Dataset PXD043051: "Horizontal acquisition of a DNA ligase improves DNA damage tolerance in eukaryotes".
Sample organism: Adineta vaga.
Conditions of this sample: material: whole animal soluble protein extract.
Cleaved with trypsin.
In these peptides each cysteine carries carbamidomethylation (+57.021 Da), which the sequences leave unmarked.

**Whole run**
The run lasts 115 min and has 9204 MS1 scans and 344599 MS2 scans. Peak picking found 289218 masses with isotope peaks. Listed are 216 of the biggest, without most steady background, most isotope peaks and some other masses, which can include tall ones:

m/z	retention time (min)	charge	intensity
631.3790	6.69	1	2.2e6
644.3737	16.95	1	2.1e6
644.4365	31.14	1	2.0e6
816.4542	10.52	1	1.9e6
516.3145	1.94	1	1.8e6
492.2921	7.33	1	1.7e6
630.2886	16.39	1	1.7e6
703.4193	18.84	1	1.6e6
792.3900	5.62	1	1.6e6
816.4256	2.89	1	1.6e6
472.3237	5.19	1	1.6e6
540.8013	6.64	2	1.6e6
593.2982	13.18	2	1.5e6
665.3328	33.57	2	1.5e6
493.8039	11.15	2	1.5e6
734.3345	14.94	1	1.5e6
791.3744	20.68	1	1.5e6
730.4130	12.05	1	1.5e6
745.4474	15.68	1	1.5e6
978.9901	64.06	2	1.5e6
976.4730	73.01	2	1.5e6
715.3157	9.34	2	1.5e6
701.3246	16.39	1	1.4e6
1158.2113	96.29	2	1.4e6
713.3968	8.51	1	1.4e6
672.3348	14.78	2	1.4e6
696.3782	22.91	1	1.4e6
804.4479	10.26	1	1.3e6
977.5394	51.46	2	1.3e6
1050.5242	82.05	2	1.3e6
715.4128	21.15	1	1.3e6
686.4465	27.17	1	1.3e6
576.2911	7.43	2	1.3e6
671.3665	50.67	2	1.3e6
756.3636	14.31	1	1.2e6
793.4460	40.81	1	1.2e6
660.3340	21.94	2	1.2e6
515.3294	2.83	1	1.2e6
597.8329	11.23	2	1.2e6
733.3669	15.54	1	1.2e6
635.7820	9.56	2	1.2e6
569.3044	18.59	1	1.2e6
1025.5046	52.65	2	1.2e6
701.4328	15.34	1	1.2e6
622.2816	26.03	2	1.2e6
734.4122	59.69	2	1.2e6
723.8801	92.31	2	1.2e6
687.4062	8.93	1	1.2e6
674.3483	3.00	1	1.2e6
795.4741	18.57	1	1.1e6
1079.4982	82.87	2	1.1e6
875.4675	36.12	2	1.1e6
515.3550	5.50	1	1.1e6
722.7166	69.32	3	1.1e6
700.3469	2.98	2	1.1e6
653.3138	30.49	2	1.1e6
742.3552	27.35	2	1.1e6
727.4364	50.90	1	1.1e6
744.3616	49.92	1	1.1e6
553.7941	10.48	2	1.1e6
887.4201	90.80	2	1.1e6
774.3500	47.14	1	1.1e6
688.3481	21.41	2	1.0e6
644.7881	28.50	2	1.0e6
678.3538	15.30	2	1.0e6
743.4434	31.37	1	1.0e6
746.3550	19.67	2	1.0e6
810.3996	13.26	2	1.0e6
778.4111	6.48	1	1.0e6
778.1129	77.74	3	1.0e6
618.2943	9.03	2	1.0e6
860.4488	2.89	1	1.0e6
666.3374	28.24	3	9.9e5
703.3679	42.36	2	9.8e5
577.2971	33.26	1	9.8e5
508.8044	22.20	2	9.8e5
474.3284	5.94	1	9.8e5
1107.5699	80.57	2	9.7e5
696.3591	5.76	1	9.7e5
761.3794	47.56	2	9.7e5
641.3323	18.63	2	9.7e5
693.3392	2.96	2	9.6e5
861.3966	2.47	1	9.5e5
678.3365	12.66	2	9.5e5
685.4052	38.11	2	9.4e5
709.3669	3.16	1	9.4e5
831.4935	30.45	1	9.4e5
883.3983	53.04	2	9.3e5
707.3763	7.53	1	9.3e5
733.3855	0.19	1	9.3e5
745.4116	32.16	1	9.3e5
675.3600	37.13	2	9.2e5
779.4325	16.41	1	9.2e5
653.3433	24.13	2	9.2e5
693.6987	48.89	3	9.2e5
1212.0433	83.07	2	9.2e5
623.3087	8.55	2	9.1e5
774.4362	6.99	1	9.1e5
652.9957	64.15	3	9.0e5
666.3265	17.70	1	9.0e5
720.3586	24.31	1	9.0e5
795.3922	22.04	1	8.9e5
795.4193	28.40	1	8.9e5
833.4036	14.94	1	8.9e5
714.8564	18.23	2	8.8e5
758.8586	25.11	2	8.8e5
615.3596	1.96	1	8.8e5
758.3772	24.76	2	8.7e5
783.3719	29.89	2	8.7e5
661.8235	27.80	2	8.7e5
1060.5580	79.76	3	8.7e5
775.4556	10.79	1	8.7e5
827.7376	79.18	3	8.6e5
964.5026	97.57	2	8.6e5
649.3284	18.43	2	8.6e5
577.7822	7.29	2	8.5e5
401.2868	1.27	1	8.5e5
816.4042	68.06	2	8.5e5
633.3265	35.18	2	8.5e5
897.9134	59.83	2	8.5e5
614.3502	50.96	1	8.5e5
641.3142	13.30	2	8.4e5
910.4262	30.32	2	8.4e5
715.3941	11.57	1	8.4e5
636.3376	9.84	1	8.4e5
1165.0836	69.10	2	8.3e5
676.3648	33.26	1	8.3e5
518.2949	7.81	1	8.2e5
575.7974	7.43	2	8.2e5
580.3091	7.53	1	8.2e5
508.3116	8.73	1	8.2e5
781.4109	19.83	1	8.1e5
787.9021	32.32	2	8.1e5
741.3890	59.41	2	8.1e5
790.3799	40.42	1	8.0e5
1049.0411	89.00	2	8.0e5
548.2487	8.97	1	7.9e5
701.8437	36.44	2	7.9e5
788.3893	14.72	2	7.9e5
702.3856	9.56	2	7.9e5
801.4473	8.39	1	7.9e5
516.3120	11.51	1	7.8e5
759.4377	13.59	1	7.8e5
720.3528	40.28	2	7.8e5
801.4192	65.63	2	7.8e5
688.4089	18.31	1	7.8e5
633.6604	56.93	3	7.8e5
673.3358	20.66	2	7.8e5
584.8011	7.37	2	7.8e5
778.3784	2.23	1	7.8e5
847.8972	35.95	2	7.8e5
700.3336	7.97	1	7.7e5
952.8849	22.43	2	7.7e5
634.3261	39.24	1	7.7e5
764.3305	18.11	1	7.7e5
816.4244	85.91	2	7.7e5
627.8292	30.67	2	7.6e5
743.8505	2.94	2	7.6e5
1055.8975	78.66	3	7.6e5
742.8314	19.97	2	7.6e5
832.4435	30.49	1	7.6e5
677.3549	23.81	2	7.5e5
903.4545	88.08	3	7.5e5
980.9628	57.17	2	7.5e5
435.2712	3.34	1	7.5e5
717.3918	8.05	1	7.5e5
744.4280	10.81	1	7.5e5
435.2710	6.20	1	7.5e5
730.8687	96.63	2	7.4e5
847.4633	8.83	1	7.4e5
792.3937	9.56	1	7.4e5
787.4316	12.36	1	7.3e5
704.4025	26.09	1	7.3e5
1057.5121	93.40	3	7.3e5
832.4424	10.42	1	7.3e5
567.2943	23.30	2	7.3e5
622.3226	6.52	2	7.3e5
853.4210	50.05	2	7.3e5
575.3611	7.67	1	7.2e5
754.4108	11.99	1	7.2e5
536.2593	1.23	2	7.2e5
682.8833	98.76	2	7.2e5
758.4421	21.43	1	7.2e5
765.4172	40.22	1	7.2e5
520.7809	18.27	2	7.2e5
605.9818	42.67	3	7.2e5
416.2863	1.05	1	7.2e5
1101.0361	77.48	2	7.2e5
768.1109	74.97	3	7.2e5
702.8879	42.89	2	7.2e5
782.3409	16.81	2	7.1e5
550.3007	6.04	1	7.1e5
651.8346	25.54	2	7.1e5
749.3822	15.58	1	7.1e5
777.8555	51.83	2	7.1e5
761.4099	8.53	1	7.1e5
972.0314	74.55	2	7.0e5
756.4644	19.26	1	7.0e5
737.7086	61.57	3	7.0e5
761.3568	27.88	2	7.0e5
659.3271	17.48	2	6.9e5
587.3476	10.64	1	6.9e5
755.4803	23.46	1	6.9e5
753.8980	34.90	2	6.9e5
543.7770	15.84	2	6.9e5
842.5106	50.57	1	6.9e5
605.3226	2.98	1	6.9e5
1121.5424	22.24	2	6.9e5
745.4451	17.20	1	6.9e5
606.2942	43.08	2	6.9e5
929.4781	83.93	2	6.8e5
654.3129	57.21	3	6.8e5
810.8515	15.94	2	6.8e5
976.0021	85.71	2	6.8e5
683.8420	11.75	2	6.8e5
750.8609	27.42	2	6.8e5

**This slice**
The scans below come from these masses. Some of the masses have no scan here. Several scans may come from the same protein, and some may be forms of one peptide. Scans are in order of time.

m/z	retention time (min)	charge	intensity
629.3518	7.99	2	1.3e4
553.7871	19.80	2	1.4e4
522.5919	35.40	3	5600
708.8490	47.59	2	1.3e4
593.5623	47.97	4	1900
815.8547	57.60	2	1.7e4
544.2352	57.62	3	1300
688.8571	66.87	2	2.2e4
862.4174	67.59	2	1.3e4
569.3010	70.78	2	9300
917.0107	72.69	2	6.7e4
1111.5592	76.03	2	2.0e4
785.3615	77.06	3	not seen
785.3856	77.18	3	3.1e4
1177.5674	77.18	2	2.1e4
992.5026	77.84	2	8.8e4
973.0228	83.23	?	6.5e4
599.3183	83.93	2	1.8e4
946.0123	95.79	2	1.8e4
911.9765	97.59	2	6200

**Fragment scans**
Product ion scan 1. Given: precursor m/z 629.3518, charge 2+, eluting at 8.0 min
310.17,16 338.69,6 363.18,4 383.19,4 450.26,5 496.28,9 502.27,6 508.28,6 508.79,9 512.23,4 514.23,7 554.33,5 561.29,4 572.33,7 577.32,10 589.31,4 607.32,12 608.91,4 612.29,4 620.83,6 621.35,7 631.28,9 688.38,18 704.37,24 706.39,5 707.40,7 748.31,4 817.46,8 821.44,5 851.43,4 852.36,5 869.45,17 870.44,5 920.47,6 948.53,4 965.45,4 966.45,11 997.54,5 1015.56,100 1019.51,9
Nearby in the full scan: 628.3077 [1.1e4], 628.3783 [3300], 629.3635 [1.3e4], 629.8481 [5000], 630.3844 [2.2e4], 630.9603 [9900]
Peptide: NKPTLHASVYK
Chance of being right: 99%
Other possibilities: none close
Ion assignments:
| m/z | ion |
|---|---|
| 310.17 | y2 |
| 496.28 | y4 |
| 704.37 | y6 |
| 817.46 | y7 |
| 1015.56 | y9 |
| 508.28 | y9++ |
| 572.33 | y10++ |
| 554.33 | b5 |
| 948.53 | b9 |
| 997.54 | y9-H2O |
| 620.83 | prec-NH3++ |
| 607.32 | int(PTLHAS) |

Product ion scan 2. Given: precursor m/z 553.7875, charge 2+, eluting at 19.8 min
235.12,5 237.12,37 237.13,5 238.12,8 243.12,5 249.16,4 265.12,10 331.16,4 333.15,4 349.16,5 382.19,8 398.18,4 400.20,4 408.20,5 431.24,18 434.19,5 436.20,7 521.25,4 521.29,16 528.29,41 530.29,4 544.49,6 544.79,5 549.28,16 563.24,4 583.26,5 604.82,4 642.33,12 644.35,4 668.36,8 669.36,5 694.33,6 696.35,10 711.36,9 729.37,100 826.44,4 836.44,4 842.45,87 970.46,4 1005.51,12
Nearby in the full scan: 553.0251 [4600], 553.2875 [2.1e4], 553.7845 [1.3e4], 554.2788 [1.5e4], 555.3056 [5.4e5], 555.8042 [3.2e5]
Peptide: TYISNPHFK
Chance of being right: 99%
Other possibilities: none close
Ion assignments:
| m/z | ion |
|---|---|
| 431.24 | y3 |
| 528.29 | y4 |
| 642.33 | y5 |
| 729.37 | y6 |
| 842.45 | y7 |
| 1005.51 | y8 |
| 265.12 | b2 |
| 711.36 | y6-H2O |
| 237.12 | a2 |
| 349.16 | int(NPH) |

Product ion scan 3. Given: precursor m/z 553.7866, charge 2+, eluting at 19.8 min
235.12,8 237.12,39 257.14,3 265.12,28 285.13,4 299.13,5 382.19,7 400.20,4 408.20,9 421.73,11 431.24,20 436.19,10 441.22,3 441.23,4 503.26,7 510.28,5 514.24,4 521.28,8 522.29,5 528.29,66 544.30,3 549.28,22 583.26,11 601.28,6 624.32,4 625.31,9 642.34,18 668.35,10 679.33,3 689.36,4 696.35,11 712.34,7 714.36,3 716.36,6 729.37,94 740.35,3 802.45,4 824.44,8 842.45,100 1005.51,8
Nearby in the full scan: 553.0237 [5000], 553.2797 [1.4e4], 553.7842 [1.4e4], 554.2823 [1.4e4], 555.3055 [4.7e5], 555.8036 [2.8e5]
Same precursor as scan 2 and at about the same time. The peaks in common include that scan's b2, y3, y4, y5, y6, y7 and y8.
Peptide: TYISNPHFK
Chance of being right: 99%
Other possibilities: none close
Ion assignments:
| m/z | ion |
|---|---|
| 431.24 | y3 |
| 528.29 | y4 |
| 642.34 | y5 |
| 729.37 | y6 |
| 842.45 | y7 |
| 421.73 | y7++ |
| 1005.51 | y8 |
| 503.26 | y8++ |
| 265.12 | b2 |
| 510.28 | y4-H2O |
| 625.31 | y5-NH3 |
| 712.34 | y6-NH3 |
| 824.44 | y7-H2O |
| 237.12 | a2 |
| 285.13 | int(HF) |
| 299.13 | int(SNP) |
| 382.19 | int(PHF) |
| 436.19 | int(SNPH) |

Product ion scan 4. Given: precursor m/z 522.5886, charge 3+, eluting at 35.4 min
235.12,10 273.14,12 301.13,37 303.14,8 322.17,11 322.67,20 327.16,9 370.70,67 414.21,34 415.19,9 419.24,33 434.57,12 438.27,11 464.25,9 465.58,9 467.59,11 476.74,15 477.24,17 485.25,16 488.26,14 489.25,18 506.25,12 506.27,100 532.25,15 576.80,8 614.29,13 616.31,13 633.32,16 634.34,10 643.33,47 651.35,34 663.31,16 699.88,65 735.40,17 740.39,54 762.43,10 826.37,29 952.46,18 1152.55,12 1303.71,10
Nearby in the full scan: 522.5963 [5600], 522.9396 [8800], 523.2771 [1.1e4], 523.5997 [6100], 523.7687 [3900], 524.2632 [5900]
Peptide: YHLAEPDPHSPFR
Chance of being right: 99%
Other possibilities: none close
Ion assignments:
| m/z | ion |
|---|---|
| 419.24 | y3 |
| 506.27 | y4 |
| 643.33 | y5 |
| 322.17 | y5++ |
| 740.39 | y6 |
| 370.70 | y6++ |
| 952.46 | y8 |
| 476.74 | y8++ |
| 1152.55 | y10 |
| 633.32 | y11++ |
| 301.13 | b2 |
| 414.21 | b3 |
| 485.25 | b4 |
| 614.29 | b5 |
| 826.37 | b7 |
| 488.26 | y4-H2O |
| 489.25 | y4-NH3 |
| 532.25 | y9-H2O++ |
| 273.14 | a2 |
| 235.12 | int(PH) |
| 477.24 | y8++ 13C |

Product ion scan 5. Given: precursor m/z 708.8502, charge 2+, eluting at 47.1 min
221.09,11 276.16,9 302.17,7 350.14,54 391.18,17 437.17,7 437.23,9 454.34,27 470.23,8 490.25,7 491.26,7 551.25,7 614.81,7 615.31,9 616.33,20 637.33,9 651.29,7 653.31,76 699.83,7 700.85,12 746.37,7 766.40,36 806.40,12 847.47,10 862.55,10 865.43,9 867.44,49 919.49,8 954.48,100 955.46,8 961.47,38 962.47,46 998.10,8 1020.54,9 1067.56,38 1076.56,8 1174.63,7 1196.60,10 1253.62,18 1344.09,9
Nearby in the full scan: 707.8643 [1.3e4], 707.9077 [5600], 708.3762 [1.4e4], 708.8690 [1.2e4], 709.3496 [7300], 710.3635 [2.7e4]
Peptide: YGEISTIYVDEK
Chance of being right: 99%
Other possibilities: none close
Ion assignments:
| m/z | ion |
|---|---|
| 276.16 | y2 |
| 391.18 | y3 |
| 490.25 | y4 |
| 653.31 | y5 |
| 766.40 | y6 |
| 867.44 | y7 |
| 954.48 | y8 |
| 1067.56 | y9 |
| 1196.60 | y10 |
| 1253.62 | y11 |
| 221.09 | b2 |
| 350.14 | b3 |
| 651.29 | b6 |
| 746.37 | b7-H2O |
| 302.17 | int(IST) |

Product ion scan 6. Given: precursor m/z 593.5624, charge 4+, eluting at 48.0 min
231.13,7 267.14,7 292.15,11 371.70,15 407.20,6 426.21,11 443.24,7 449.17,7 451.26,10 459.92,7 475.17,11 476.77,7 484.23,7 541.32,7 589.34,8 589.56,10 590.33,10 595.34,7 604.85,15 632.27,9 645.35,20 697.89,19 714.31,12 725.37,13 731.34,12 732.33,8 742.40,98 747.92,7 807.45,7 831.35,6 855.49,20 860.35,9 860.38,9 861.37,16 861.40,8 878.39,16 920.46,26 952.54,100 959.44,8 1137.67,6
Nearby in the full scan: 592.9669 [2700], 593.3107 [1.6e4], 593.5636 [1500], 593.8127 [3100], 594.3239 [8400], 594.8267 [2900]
Peptide: QKFDETEVWAGKPIPGHLYR
Chance of being right: 90%
Other possibilities: none close
Ion assignments:
| m/z | ion |
|---|---|
| 451.26 | y3 |
| 645.35 | y5 |
| 742.40 | y6 |
| 371.70 | y6++ |
| 855.49 | y7 |
| 952.54 | y8 |
| 476.77 | y8++ |
| 1137.67 | y10 |
| 604.85 | y11++ |
| 697.89 | y12++ |
| 878.39 | b7 |
| 725.37 | y6-NH3 |
| 731.34 | b6-H2O |
| 860.38 | b7-H2O |
| 861.37 | b7-NH3 |
| 959.44 | b8-H2O |
| 443.24 | int(WAGK) |
| 475.17 | int(DETE) |

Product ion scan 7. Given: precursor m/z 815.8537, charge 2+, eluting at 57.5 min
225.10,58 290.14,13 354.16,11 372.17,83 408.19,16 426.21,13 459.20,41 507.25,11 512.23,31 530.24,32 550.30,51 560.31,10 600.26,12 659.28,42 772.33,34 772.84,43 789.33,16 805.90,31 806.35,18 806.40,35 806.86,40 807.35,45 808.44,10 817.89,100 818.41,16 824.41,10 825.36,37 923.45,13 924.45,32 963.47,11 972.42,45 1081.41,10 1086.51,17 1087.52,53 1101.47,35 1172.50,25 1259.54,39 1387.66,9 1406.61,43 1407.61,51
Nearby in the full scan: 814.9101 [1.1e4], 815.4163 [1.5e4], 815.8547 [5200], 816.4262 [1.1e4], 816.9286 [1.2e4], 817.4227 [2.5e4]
Peptide: SHFSAEFCDFIDR
Chance of being right: 99%
Other possibilities: none close
Ion assignments:
| m/z | ion |
|---|---|
| 290.14 | y2 |
| 550.30 | y4 |
| 825.36 | y6 |
| 972.42 | y7 |
| 1101.47 | y8 |
| 1172.50 | y9 |
| 1259.54 | y10 |
| 1406.61 | y11 |
| 772.33 | y12++ |
| 225.10 | b2 |
| 372.17 | b3 |
| 459.20 | b4 |
| 530.24 | b5 |
| 659.28 | b6 |
| 806.35 | b7 |
| 1081.41 | b9 |
| 354.16 | b3-H2O |
| 512.23 | b5-H2O |
| 807.35 | prec-NH3++ |
| 772.84 | y12++ 13C |
| 1407.61 | y11 13C |

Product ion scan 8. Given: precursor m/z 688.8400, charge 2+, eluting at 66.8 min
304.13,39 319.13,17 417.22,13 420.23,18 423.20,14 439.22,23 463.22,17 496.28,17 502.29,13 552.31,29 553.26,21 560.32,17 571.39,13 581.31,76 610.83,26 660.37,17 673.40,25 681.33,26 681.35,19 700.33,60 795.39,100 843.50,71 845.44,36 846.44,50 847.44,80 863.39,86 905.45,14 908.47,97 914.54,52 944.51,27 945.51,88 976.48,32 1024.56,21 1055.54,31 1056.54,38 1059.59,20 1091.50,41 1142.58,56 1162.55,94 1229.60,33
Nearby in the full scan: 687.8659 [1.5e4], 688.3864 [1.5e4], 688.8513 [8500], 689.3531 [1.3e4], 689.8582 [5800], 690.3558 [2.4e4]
Peptide: no reliable match

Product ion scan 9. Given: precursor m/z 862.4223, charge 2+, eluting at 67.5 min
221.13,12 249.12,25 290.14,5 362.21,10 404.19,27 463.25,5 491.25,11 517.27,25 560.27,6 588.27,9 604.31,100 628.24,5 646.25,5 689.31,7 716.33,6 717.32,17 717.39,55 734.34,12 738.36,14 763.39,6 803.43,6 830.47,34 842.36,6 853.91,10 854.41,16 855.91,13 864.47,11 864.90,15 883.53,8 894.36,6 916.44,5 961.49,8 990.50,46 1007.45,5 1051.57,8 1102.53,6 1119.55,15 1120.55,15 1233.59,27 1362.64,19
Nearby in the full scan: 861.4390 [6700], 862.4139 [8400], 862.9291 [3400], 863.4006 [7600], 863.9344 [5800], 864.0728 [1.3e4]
Peptide: TFIENECLLSLNDR
Chance of being right: 99%
Other possibilities: none close
Ion assignments:
| m/z | ion |
|---|---|
| 290.14 | y2 |
| 404.19 | y3 |
| 517.27 | y4 |
| 604.31 | y5 |
| 717.39 | y6 |
| 830.47 | y7 |
| 990.50 | y8 |
| 1119.55 | y9 |
| 560.27 | y9++ |
| 1233.59 | y10 |
| 1362.64 | y11 |
| 738.36 | y12++ |
| 249.12 | b2 |
| 362.21 | b3 |
| 491.25 | b4 |
| 734.34 | b6 |
| 894.36 | b7 |
| 1007.45 | b8 |
| 1120.55 | b9 |
| 588.27 | b5-NH3 |
| 716.33 | b6-H2O |
| 717.32 | b6-NH3 |
| 1102.53 | b9-H2O |
| 221.13 | a2 |
| 853.91 | prec-NH3++ |
| 854.41 | prec-NH3++ 13C |

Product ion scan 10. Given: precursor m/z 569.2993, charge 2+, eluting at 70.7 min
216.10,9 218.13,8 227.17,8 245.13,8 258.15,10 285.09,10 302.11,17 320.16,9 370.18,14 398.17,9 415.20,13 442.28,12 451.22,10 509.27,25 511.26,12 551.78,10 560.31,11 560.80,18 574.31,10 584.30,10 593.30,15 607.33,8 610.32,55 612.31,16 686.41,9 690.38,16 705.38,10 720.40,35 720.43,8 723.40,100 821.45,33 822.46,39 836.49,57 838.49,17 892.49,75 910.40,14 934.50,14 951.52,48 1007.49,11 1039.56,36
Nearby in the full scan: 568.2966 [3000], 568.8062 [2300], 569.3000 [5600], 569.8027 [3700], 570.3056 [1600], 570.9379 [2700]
Peptide: WDLLTFSQK
Chance of being right: 95%
Other possibilities: none close
Ion assignments:
| m/z | ion |
|---|---|
| 509.27 | y4 |
| 610.32 | y5 |
| 723.40 | y6 |
| 836.49 | y7 |
| 951.52 | y8 |
| 302.11 | b2 |
| 415.20 | b3 |
| 258.15 | y2-NH3 |
| 593.30 | y5-NH3 |
| 560.80 | prec-NH3++ |
| 216.10 | int(SQ) |
| 227.17 | int(LL) |

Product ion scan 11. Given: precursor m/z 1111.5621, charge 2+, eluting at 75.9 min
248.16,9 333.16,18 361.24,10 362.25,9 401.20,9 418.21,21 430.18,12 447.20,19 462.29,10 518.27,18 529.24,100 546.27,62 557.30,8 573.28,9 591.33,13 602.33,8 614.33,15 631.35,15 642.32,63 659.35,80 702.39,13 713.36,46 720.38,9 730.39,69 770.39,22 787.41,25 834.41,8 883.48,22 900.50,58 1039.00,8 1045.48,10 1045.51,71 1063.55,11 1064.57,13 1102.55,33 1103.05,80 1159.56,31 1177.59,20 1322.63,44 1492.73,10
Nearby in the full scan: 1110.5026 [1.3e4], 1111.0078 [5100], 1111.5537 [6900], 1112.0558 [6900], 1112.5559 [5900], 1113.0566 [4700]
Peptide: ATQRTTQIYNGEVRAQDDR
Chance of being right: 90%
Other possibilities: none close
Ion assignments:
| m/z | ion |
|---|---|
| 1045.51 | y9 |
| 1159.56 | y10 |
| 1322.63 | y11 |
| 659.35 | b6 |
| 787.41 | b7 |
| 900.50 | b8 |
| 1063.55 | b9 |
| 1177.59 | b10 |
| 642.32 | b6-NH3 |
| 770.39 | b7-NH3 |
| 883.48 | b8-NH3 |
| 631.35 | a6 |
| 1102.55 | prec-H2O++ |
| 1103.05 | prec-NH3++ |

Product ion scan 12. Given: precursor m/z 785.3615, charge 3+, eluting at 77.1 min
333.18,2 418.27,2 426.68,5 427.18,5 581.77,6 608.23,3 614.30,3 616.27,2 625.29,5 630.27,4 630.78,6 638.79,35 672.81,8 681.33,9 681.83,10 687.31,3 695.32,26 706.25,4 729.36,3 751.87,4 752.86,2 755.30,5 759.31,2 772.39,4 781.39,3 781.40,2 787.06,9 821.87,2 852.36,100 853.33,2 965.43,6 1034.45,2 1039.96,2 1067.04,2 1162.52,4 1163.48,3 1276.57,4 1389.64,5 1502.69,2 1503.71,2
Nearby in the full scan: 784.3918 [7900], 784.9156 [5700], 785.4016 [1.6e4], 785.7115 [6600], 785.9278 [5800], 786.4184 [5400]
Peptide: not identified

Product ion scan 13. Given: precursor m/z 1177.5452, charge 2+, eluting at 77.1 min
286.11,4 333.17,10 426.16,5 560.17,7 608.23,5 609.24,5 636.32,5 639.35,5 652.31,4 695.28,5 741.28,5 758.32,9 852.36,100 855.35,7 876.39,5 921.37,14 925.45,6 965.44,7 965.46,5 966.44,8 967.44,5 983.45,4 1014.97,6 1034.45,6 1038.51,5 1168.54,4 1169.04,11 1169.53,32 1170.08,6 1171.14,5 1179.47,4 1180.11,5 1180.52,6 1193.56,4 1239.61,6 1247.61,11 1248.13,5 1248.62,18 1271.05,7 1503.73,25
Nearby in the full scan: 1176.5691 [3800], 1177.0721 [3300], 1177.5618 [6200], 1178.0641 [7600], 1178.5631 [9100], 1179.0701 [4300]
Peptide: no confident match

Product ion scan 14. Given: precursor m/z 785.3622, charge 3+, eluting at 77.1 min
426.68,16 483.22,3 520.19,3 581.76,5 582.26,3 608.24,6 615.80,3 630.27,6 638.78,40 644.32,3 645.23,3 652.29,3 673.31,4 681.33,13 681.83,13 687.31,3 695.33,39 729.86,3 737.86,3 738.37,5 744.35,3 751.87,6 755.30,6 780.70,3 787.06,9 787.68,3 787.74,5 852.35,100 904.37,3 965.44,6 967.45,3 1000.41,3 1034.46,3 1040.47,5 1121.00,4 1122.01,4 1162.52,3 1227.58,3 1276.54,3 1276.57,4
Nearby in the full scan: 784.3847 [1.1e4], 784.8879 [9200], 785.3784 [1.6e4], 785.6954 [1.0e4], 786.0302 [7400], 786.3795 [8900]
Peptide: unknown

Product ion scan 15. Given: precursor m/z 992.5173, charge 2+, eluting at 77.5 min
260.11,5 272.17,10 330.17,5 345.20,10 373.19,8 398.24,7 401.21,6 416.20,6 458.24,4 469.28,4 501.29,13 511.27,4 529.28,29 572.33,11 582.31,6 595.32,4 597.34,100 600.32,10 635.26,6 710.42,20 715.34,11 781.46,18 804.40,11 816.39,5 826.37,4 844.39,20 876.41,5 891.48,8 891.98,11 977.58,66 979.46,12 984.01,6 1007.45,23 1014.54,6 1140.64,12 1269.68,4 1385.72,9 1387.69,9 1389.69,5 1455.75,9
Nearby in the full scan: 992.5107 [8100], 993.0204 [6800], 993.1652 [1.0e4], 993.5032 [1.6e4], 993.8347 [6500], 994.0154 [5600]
Peptide: MAGIGVADEYPVALPVEPR
Chance of being right: 99%
Other possibilities: none close
Ion assignments:
| m/z | ion |
|---|---|
| 272.17 | y2 |
| 401.21 | y3 |
| 597.34 | y5 |
| 710.42 | y6 |
| 781.46 | y7 |
| 977.58 | y9 |
| 1140.64 | y10 |
| 1269.68 | y11 |
| 1455.75 | y13 |
| 891.48 | y17++ |
| 260.11 | b3 |
| 373.19 | b4 |
| 529.28 | b6 |
| 600.32 | b7 |
| 715.34 | b8 |
| 844.39 | b9 |
| 1007.45 | b10 |
| 1387.69 | b14 |
| 511.27 | b6-H2O |
| 582.31 | b7-H2O |
| 826.37 | b9-H2O |
| 345.20 | a4 |
| 572.33 | a7 |
| 816.39 | a9 |
| 979.46 | a10 |
| 984.01 | prec-NH3++ |
| 891.98 | y17++ 13C |

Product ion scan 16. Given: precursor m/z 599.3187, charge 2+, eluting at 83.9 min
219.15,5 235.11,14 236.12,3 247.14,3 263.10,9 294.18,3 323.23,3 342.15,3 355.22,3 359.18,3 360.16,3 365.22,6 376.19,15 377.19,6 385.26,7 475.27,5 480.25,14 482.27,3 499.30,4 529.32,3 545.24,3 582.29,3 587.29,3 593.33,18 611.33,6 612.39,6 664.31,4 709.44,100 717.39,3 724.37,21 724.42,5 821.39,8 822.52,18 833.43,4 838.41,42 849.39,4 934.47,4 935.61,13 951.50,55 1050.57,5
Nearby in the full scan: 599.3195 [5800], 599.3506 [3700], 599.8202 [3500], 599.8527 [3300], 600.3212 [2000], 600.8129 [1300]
Peptide: FVLNMLDAFK
Chance of being right: 99%
Other possibilities: none close
Ion assignments:
| m/z | ion |
|---|---|
| 294.18 | y2 |
| 365.22 | y3 |
| 480.25 | y4 |
| 593.33 | y5 |
| 724.37 | y6 |
| 838.41 | y7 |
| 951.50 | y8 |
| 1050.57 | y9 |
| 247.14 | b2 |
| 833.43 | b7 |
| 821.39 | y7-NH3 |
| 934.47 | y8-NH3 |
| 219.15 | a2 |
| 359.18 | int(LNM) |

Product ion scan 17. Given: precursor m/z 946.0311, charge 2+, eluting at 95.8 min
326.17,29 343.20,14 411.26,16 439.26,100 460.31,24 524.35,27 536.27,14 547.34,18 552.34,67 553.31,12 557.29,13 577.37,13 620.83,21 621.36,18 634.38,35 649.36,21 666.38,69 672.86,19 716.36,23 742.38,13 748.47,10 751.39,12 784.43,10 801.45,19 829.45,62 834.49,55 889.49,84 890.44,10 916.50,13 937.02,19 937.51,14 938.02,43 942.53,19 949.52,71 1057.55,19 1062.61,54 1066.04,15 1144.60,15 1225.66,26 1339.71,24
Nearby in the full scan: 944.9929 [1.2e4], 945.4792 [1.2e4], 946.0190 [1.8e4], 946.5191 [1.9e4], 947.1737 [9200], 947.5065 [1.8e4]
Peptide: LPLDLNYLDTLASSIIK selected as M+2
Chance of being right: 90%
Other possibilities: none close
Ion assignments:
| m/z | ion |
|---|---|
| 460.31 | y4 |
| 547.34 | y5 |
| 439.26 | b4 |
| 552.34 | b5 |
| 666.38 | b6 |
| 829.45 | b7 |
| 942.53 | b8 |
| 1057.55 | b9 |
| 649.36 | b6-NH3 |
| 411.26 | a4 |
| 524.35 | a5 |
| 801.45 | a7 |
| 326.17 | int(PLD) |
| 716.36 | int(PLDLNY) |

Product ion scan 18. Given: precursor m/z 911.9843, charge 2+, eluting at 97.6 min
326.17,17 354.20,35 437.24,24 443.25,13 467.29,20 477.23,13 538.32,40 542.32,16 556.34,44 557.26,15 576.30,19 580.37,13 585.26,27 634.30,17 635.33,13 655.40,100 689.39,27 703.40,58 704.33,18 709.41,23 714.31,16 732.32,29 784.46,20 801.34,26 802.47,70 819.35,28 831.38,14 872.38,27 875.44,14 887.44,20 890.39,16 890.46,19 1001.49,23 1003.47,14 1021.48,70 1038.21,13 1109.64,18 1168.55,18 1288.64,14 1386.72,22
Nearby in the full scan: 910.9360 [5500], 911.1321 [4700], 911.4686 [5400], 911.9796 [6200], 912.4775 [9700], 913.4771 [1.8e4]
Peptide: no reliable match

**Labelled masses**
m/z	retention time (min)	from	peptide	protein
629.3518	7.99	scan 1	NKPTLHASVYK	SPRY domain-containing protein (A0A815Q9W7)
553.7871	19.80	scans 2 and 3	TYISNPHFK	Repulsive guidance molecule C-terminal domain-containing protein (A0A813PFX7)
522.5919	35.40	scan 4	YHLAEPDPHSPFR	SPRY domain-containing protein (A0A815Q9W7)
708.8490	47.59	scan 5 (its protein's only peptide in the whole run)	YGEISTIYVDEK	RRM domain-containing protein (A0A813WP41) (rests on one peptide)
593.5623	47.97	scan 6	QKFDETEVWAGKPIPGHLYR	SPRY domain-containing protein (A0A815Q9W7)
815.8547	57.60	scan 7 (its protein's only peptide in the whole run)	SHFSAEFCDFIDR	a variant or close relative of mitogen-activated protein kinase kinase (A0A813XSW5) (rests on one peptide)
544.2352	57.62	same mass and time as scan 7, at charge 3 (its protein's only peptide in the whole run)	SHFSAEFCDFIDR	a variant or close relative of mitogen-activated protein kinase kinase (A0A813XSW5) (rests on one peptide)
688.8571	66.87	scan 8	no label	-
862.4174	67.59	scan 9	TFIENECLLSLNDR	a variant or close relative of SPRY domain-containing protein (A0A815Q9W7)
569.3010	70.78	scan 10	WDLLTFSQK	SPRY domain-containing protein (A0A815Q9W7)
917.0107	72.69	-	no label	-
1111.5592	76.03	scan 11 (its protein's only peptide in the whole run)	ATQRTTQIYNGEVRAQDDR	C2HC/C3H-type domain-containing protein (A0A813Y191) (rests on one peptide)
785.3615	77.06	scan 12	no label	-
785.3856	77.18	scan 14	no label	-
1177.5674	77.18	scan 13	no label	-
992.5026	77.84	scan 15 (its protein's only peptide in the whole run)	MAGIGVADEYPVALPVEPR	FAD-dependent oxidoreductase domain-containing protein 1 (A0A814Y171) (rests on one peptide)
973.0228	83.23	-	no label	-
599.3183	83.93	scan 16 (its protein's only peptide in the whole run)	FVLNMLDAFK	Enoyl reductase (ER) domain-containing protein (A0A814KP98) (rests on one peptide)
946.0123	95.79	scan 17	LPLDLNYLDTLASSIIK selected as M+2	Repulsive guidance molecule C-terminal domain-containing protein (A0A813PFX7)
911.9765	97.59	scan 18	no label	-

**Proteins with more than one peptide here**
- Scans 1, 4, 6, 9 and 10: 5 peptides of SPRY domain-containing protein (EDS130_LOCUS40075, A0A815Q9W7, Adineta ricciae) or of its close relatives.
- Scans 2, 3 and 17: 2 peptides of Repulsive guidance molecule C-terminal domain-containing protein (EDS130_LOCUS2415, A0A813PFX7, Adineta ricciae). These scans cover residues 290-298 and 341-357 of its 560 residues.